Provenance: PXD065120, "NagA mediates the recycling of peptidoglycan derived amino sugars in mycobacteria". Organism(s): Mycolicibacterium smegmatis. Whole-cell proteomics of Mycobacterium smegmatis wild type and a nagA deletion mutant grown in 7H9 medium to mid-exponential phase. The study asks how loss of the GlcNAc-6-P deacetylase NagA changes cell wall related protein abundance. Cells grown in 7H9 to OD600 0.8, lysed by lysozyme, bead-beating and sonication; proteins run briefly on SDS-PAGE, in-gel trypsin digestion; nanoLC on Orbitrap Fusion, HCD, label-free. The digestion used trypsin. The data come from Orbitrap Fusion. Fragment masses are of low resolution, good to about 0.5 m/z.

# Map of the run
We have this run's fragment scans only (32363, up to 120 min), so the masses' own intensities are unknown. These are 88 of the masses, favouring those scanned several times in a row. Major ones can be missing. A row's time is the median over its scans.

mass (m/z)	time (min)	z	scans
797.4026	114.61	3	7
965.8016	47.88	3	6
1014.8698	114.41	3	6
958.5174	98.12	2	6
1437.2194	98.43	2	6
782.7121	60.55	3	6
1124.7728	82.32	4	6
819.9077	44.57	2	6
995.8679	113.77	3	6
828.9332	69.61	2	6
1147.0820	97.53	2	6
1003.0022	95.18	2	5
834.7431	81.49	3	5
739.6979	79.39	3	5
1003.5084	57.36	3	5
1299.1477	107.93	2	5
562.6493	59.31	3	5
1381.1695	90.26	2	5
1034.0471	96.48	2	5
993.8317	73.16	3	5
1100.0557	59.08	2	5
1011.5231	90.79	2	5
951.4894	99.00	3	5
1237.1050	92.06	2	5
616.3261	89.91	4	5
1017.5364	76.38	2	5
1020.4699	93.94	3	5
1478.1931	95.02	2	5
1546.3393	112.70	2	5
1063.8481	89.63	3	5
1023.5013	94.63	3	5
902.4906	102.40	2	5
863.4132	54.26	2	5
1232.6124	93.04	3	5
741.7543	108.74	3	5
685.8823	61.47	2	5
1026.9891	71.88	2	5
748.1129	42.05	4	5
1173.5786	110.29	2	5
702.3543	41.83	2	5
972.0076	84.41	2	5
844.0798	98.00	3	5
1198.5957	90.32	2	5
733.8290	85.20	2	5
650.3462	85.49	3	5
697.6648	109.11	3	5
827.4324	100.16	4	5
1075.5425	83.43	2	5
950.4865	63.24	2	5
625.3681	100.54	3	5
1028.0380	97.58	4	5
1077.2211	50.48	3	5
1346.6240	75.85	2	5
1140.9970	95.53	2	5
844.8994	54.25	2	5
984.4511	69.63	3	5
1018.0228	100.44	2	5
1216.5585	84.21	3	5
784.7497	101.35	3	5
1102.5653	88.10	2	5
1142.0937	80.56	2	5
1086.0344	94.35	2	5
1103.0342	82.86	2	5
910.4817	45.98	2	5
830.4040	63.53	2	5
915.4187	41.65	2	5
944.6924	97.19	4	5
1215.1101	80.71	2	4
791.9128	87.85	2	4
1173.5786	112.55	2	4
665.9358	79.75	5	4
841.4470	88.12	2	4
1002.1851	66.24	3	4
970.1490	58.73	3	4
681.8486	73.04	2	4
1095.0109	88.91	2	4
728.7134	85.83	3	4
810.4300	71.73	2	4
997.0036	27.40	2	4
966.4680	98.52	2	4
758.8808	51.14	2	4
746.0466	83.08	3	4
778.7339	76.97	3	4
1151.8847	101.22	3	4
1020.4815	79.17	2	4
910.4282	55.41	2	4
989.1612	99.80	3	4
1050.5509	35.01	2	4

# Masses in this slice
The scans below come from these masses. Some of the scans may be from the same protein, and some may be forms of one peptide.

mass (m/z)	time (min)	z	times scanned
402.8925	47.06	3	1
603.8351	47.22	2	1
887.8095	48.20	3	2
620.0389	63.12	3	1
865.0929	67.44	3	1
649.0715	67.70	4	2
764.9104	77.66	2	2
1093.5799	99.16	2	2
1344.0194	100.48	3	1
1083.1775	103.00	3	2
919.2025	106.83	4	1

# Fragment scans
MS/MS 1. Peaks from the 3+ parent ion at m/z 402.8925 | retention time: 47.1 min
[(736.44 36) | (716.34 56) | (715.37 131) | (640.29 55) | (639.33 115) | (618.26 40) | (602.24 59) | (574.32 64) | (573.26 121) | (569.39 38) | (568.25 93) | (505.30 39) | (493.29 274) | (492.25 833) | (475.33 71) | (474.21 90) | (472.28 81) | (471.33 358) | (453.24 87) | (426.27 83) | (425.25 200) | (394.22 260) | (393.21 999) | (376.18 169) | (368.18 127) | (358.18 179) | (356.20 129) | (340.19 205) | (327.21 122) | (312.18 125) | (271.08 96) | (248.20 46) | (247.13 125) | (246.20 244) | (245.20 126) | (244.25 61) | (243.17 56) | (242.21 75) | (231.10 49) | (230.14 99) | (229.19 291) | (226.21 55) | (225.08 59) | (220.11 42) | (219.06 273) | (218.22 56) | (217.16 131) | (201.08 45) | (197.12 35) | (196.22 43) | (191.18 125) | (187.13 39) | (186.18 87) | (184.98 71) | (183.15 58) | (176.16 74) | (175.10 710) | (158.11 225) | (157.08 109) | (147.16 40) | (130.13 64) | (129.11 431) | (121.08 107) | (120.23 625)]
Assigned peaks:
175.10  y(1) +R
246.20  y(2) +A
393.21  y(3) +F
492.25  y(4) +V
639.33  y(5) +F
736.44  y(6) +P
242.21  b(2) +LK
356.20  b(4) +GG
471.33  b(5) +D
568.25  b(6) +P
715.37  b(7) +F
358.18  b(7)++
157.08  y(1)-H2O
158.11  y(1)-NH3
376.18  y(3)-NH3
453.24  b(5)-H2O
474.21  y(9)-H2O++ or y(4)-H2O
120.23  immonium F
394.22  y(3) isotope
472.28  b(5) isotope
493.29  y(4) isotope
569.39  b(6) isotope
640.29  y(5) isotope
716.34  b(7) isotope
Sequence: LKGGDPFVFAR
Reliability: almost certain, 99%
Source protein: Multifunctional enzyme siroheme synthase Cysg (cysG, I7G8X9)

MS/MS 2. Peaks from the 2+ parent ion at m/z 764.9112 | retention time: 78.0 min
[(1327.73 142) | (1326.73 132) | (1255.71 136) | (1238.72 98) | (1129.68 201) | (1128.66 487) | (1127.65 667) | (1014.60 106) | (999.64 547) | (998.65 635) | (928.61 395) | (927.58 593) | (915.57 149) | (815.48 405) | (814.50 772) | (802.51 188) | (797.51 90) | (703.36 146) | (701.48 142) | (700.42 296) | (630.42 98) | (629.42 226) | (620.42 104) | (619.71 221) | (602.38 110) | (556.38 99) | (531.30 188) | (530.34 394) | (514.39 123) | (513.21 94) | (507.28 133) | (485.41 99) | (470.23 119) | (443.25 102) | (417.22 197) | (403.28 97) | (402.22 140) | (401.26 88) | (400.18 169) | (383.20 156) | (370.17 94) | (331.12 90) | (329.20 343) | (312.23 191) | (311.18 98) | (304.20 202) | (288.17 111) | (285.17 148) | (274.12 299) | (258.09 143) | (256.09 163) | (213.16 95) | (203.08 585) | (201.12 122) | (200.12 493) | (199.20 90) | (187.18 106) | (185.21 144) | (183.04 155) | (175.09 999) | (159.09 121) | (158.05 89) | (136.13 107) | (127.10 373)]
Assigned peaks:
304.20  y(2) +ER
417.22  y(3) +I
530.34  y(4) +L
629.42  y(5) +V
700.42  y(6) +A
814.50  y(7) +N
927.58  y(8) +I
998.65  y(9) +A
1127.65  y(10) +E
1255.71  y(11) +Q
1326.73  y(12) +A
203.08  b(2) +AM
274.12  b(3) +A
402.22  b(4) +Q
602.38  b(6) +EA
797.51  y(7)-NH3
1238.72  y(11)-NH3
256.09  b(3)-H2O
513.21  b(5)-H2O
175.09  y(1) or a(2)
630.42  y(5) isotope
701.48  y(6) isotope
815.48  y(7) isotope
928.61  y(8) isotope
1128.66  y(10) isotope
Sequence: AMAQEAINAVLIER
Reliability: almost certain, 99%
Source protein: Multifunctional enzyme siroheme synthase Cysg (cysG, I7G8X9)

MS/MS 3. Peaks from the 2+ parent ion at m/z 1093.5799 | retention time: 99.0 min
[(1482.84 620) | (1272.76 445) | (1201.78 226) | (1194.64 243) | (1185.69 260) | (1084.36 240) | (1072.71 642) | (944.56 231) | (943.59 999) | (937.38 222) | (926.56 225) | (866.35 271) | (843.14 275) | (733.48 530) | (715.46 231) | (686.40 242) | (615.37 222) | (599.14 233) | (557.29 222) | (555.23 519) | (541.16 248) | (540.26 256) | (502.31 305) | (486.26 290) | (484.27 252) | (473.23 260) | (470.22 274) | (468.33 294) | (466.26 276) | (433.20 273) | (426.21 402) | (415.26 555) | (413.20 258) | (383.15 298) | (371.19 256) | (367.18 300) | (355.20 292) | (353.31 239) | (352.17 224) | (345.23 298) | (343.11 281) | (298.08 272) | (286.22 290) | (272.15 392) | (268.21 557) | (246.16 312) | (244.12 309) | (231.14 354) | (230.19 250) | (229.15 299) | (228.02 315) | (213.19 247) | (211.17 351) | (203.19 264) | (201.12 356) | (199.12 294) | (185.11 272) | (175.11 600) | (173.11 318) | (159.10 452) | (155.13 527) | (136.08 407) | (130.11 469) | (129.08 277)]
Assigned peaks:
246.16  y(2) +AR
345.23  y(3) +V
473.23  y(4) +Q
733.48  y(6) +PY
943.59  y(8) +PL
1072.71  y(9) +E
1185.69  y(10) +L
1272.76  y(11) +S
1482.84  y(13) +PI
203.19  b(2) +MA
433.20  b(4) +TE
715.46  y(6)-H2O
926.56  y(8)-NH3
185.11  b(2)-H2O
286.22  b(3)-H2O
415.26  b(4)-H2O
615.37  b(6)-H2O
686.40  b(7)-H2O
175.11  y(1) or a(2)
136.08  immonium Y
944.56  y(8) isotope
Sequence: MATELSAPISLEPLPYQVAR
Reliability: almost certain, 99%
Source protein: Peptide chain release factor 3 (prfC, I7F834)

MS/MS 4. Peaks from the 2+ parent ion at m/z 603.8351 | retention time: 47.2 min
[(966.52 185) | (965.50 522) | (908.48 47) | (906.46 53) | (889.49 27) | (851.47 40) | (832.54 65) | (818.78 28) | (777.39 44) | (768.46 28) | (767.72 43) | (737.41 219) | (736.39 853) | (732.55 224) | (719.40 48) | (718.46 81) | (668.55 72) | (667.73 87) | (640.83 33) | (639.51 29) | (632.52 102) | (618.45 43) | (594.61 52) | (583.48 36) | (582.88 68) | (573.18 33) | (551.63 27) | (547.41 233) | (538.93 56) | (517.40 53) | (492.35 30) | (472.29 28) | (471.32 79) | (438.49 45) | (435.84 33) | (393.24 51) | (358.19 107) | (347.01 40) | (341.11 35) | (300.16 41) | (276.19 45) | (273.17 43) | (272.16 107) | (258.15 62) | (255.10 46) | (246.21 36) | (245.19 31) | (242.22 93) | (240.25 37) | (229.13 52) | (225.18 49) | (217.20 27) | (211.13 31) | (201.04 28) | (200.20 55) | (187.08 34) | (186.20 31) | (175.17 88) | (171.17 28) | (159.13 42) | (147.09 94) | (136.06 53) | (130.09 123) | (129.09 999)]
Same neutral mass as scan 1, at another charge and at about the same time. The peaks in common include that scan's b(2), b(5), b(7)++, y(1), y(2), y(3), y(4) and y(6).
Assigned peaks:
175.17  y(1) +R
246.21  y(2) +A
393.24  y(3) +F
492.35  y(4) +V
736.39  y(6) +PF
851.47  y(7) +D
908.48  y(8) +G
965.50  y(9) +G
547.41  y(10)++ +K
242.22  b(2) +LK
471.32  b(5) +GGD
358.19  b(7)++ +PF
229.13  y(2)-NH3
718.46  y(6)-H2O
225.18  b(2)-NH3
472.29  b(5) isotope
737.41  y(6) isotope
966.52  y(9) isotope
Sequence: LKGGDPFVFAR
Reliability: almost certain, 99%
Source protein: Multifunctional enzyme siroheme synthase Cysg (cysG, I7G8X9)

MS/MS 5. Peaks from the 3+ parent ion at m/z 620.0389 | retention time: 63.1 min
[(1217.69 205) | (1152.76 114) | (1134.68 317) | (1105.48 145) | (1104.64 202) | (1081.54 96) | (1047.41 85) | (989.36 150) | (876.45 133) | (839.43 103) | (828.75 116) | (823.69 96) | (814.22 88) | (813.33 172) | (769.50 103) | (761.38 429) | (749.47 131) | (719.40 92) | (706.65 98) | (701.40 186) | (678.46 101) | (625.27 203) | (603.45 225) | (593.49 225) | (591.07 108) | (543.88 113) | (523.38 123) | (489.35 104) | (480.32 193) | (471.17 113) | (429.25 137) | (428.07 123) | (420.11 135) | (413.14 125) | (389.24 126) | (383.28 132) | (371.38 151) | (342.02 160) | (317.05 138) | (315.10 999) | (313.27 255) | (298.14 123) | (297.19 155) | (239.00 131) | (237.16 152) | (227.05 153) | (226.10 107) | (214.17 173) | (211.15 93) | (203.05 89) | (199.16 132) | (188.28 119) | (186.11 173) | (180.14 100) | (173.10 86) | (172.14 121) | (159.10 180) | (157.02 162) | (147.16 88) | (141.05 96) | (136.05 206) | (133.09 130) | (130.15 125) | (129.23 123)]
Assigned peaks:
389.24  y(3) +ITR
625.27  y(5) +HV
313.27  y(5)++
839.43  y(7) +DV
1081.54  y(10) +NGA
1152.76  y(11) +A
480.32  b(4)
593.49  b(5) +L
297.19  b(5)++
1134.68  b(11)
157.02  y(1)-H2O
Sequence: RLPLLLANGADVHVITR
Reliability: almost certain, 99%
Source protein: Multifunctional enzyme siroheme synthase Cysg (cysG, I7G8X9)

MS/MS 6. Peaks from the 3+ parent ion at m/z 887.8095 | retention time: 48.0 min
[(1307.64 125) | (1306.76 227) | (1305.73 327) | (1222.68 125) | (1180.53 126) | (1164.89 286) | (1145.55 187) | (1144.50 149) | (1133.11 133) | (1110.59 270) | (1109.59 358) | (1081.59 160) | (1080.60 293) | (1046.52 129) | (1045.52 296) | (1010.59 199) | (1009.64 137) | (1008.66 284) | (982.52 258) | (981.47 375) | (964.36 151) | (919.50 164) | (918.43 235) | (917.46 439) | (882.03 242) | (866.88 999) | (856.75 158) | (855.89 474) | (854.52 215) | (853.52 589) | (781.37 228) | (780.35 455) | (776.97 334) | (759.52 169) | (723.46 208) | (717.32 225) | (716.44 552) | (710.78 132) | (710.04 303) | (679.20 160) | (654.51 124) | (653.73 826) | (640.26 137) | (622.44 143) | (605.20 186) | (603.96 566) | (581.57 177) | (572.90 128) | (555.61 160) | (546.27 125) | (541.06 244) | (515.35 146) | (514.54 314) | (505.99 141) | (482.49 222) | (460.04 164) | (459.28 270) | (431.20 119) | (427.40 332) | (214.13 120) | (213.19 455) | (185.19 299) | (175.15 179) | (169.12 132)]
Assigned peaks:
175.15  y(1) +R
723.46  y(6)
780.35  y(7) +G
917.46  y(8) +H
459.28  y(8)++
1045.52  y(9) +Q
1144.50  y(10) +V
572.90  y(10)++
679.20  y(12)++ +LV
776.97  y(14)++ +PV
213.19  b(2) +VL
1008.66  b(10)
1109.59  b(11) +T
555.61  b(11)++
603.96  b(12)++ +P
1305.73  b(13) +V
653.73  b(13)++
710.04  b(14)++ +L
759.52  b(15)++ +V
185.19  a(2)
622.44  y(5) or y(11)++
882.03  prec-H2O+++
781.37  y(7) isotope
918.43  y(8) isotope
1009.64  b(10) isotope
1046.52  y(9) isotope
1110.59  b(11) isotope
1306.76  b(13) isotope
Sequence: VLLEGGRPADTPVLVVQHGTTM(ox)AQR
Reliability: almost certain, 99%
Source protein: Multifunctional enzyme siroheme synthase Cysg (cysG, I7G8X9)

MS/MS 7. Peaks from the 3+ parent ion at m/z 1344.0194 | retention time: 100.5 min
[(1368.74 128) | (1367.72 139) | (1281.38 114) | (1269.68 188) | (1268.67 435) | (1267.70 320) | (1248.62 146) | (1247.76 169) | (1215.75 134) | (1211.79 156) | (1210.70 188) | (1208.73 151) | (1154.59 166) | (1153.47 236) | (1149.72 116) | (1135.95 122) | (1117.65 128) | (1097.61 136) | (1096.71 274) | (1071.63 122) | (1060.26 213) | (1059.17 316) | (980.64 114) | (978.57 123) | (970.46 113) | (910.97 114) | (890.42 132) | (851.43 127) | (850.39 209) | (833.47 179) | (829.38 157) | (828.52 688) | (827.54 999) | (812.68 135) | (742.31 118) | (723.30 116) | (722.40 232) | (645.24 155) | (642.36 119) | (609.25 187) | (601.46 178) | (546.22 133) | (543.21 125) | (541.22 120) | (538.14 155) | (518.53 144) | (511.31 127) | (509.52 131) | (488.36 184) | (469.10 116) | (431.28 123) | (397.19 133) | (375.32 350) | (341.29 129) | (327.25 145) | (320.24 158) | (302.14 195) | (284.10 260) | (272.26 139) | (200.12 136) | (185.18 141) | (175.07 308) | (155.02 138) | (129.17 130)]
Assigned peaks:
175.07  y(1) +R
375.32  y(3) +TV
488.36  y(4) +I
601.46  y(5) +L
827.54  y(7) +PE
1096.71  y(10) +PGD
1210.70  y(12) +GG
1267.70  y(13) +G
272.26  b(3) +SAI
609.25  b(6) +HEA
722.40  b(7) +L
850.39  b(8) +Q
978.57  b(9) +Q
518.53  b(10)++ +G
1247.76  b(12) +LV
833.47  b(8)-NH3
723.30  b(7) isotope
828.52  y(7) isotope
851.43  b(8) isotope
1211.79  y(12) isotope
1248.62  b(12) isotope
Sequence: SAIHEALQQGLVTEDM(ox)PGELTSGVALVGGGPGDPELITVR
Reliability: highly likely, 90%
Source protein: Multifunctional enzyme siroheme synthase Cysg (cysG, I7G8X9)

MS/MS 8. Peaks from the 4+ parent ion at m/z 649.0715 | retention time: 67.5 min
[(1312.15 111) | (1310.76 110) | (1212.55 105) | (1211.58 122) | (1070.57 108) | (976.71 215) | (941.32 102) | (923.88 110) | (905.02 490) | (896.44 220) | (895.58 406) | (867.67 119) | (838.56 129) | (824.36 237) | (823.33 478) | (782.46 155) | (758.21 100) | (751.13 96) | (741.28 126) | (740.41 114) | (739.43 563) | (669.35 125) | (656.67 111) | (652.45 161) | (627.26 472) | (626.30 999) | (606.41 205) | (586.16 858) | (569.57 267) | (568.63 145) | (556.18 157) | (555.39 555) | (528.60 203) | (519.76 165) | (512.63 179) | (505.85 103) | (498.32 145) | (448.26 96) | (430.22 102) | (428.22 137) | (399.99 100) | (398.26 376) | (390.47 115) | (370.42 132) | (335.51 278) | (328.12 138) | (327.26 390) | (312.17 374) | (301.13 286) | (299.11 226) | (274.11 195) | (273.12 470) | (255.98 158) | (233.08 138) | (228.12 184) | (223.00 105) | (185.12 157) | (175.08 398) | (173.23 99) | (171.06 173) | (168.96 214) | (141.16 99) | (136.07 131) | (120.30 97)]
Assigned peaks:
175.08  y(1) +R
312.17  y(2) +H
498.32  y(4) +GE
555.39  y(5) +G
626.30  y(6) +A
739.43  y(7) +L
370.42  y(7)++
838.56  y(8) +V
895.58  y(9) +G
448.26  y(9)++
941.32  y(18)++
976.71  y(19)++ +A
173.23  b(4)++
273.12  b(6)++ +VT
627.26  y(6) isotope
740.41  y(7) isotope
896.44  y(9) isotope
Sequence: EGSAVTPATFEHDGLSVGVLAGGEHR
Reliability: highly likely, 90%
Source protein: Multifunctional enzyme siroheme synthase Cysg (cysG, I7G8X9)

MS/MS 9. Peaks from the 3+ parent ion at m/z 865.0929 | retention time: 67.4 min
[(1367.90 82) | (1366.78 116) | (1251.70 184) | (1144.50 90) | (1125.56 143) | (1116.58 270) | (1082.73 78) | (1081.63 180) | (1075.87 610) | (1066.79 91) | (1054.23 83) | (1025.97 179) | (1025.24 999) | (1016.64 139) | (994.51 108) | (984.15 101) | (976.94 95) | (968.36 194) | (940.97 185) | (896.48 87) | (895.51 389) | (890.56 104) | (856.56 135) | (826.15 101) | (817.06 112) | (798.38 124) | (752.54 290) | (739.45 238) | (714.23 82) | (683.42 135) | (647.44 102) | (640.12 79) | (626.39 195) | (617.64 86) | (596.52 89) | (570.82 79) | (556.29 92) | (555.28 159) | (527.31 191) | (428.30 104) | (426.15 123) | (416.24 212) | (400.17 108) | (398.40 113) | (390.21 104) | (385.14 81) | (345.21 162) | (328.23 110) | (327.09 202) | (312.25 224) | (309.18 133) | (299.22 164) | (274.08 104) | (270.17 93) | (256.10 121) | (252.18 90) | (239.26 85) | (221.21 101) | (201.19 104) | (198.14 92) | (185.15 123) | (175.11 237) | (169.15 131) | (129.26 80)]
Same neutral mass as scan 8, at another charge and at about the same time. The peaks in common include that scan's y(1), y(2), y(5), y(6), y(7), y(9) and y(18)++.
Assigned peaks:
175.11  y(1) +R
312.25  y(2) +H
221.21  y(3)++ +E
555.28  y(5) +GG
626.39  y(6) +A
739.45  y(7) +L
895.51  y(9) +GV
994.51  y(10) +V
1081.63  y(11) +S
1251.70  y(13) +GL
1366.78  y(14) +D
752.54  y(15)++ +H
817.06  y(16)++ +E
890.56  y(17)++ +F
940.97  y(18)++ +T
1025.24  y(20)++ +PA
1075.87  y(21)++ +T
274.08  b(3) +EGS
345.21  b(4) +A
169.15  b(2)-H2O
256.10  b(3)-H2O
327.09  b(4)-H2O
426.15  b(5)-H2O
527.31  b(6)-H2O
416.24  a(5)
896.48  y(9) isotope
1082.73  y(11) isotope
1367.90  y(14) isotope
Sequence: EGSAVTPATFEHDGLSVGVLAGGEHR
Reliability: almost certain, 99%
Source protein: Multifunctional enzyme siroheme synthase Cysg (cysG, I7G8X9)

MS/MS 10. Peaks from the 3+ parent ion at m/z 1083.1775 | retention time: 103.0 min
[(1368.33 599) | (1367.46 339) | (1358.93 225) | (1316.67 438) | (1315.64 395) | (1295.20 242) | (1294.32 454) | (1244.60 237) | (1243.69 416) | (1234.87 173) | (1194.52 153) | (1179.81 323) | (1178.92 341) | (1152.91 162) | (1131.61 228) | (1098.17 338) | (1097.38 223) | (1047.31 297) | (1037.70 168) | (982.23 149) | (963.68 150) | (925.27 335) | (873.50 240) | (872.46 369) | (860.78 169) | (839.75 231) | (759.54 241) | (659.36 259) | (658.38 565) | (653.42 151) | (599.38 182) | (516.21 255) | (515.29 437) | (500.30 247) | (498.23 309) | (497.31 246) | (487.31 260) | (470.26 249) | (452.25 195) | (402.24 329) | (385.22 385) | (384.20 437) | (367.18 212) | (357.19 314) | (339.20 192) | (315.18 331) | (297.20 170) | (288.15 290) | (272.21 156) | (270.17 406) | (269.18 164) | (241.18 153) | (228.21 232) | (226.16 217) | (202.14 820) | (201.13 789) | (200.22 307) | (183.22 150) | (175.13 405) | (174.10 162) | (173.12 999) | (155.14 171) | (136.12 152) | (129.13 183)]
Assigned peaks:
175.13  y(1) +R
658.38  y(5)
759.54  y(6) +T
872.46  y(7) +L
1131.61  y(10) +SGD
1315.64  y(12) +PS
839.75  y(15)++ +HPQ
982.23  y(18)++ +DLG
1097.38  y(20)++ +TE
1178.92  y(21)++ +Y
1367.46  y(24)++ +FTE
201.13  b(2) +SL
288.15  b(3) +S
402.24  b(4) +N
515.29  b(5) +I
1037.70  y(19)-H2O++
183.22  b(2)-H2O
270.17  b(3)-H2O
384.20  b(4)-H2O
497.31  b(5)-H2O
498.23  b(5)-NH3
173.12  a(2)
487.31  a(5)
136.12  immonium Y
659.36  y(5) isotope
873.50  y(7) isotope
Sequence: SLSNIFTEYTEDLGHPQPSSGDLTPWAER
Reliability: almost certain, 99%
Source protein: Uracil-DNA glycosylase (ung, A0QV01)

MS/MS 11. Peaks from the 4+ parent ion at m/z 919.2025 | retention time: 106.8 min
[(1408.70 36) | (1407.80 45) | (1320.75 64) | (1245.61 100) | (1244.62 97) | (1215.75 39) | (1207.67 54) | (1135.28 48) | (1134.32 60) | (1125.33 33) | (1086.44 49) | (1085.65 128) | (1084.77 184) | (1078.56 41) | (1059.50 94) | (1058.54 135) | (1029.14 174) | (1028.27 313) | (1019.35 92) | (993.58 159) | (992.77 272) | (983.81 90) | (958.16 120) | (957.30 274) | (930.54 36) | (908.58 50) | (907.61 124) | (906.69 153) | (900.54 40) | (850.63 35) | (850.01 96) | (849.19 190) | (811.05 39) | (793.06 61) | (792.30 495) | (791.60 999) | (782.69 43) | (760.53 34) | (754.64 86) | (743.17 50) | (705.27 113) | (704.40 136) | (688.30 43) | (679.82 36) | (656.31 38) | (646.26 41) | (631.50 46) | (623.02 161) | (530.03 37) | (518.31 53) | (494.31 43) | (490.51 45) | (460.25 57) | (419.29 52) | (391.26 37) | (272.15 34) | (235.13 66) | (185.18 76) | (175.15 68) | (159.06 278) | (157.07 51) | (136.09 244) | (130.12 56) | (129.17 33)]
Assigned peaks:
175.15  y(1) +R
460.25  y(3) +ER
646.26  y(5) +AD
791.60  y(15)++
849.19  y(16)++ +D
906.69  y(17)++ +D
957.30  y(18)++ +T
992.77  y(19)++ +A
1028.27  y(20)++ +A
1084.77  y(21)++ +I
1134.32  y(22)++ +V
1215.75  y(23)++ +Y
419.29  b(3) +DFR
688.30  b(6) +PGD
930.54  b(8) +LE
494.31  b(9)++ +G
1058.54  b(10) +A
530.03  b(10)++
1244.62  b(11) +W
623.02  b(11)++
1407.80  b(12) +Y
704.40  b(12)++
157.07  y(1)-H2O
235.13  a(2)
391.26  a(3)
983.81  y(19)-H2O++ or y(19)-NH3++
1019.35  y(20)-H2O++ or y(20)-NH3++
136.09  immonium Y
159.06  immonium W
1059.50  b(10) isotope
1408.70  b(12) isotope
Sequence: DFRPGDLEGAWYVIAATDDPVVNAAIAAEADERR
Reliability: almost certain, 99%
Source protein: Multifunctional enzyme siroheme synthase Cysg (cysG, I7G8X9)

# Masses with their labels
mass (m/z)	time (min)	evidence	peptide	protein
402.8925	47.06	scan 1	LKGGDPFVFAR	cysG
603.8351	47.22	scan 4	LKGGDPFVFAR	cysG
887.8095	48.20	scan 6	VLLEGGRPADTPVLVVQHGTTM(ox)AQR	cysG
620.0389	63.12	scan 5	RLPLLLANGADVHVITR	cysG
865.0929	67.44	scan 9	EGSAVTPATFEHDGLSVGVLAGGEHR	cysG
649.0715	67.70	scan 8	EGSAVTPATFEHDGLSVGVLAGGEHR	cysG
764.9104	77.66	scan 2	AMAQEAINAVLIER	cysG
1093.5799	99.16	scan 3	MATELSAPISLEPLPYQVAR	prfC
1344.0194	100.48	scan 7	SAIHEALQQGLVTEDM(ox)PGELTSGVALVGGGPGDPELITVR	cysG
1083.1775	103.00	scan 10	SLSNIFTEYTEDLGHPQPSSGDLTPWAER	ung
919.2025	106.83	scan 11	DFRPGDLEGAWYVIAATDDPVVNAAIAAEADERR	cysG

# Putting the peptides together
- Scans 1, 2, 4, 5, 6, 7, 8, 9 and 11: 7 peptides of Multifunctional enzyme siroheme synthase Cysg (cysG, I7G8X9). These scans cover residues 29-45, 67-100, 111-136, 143-182, 224-237, 247-257 and 344-368 of its 402 residues.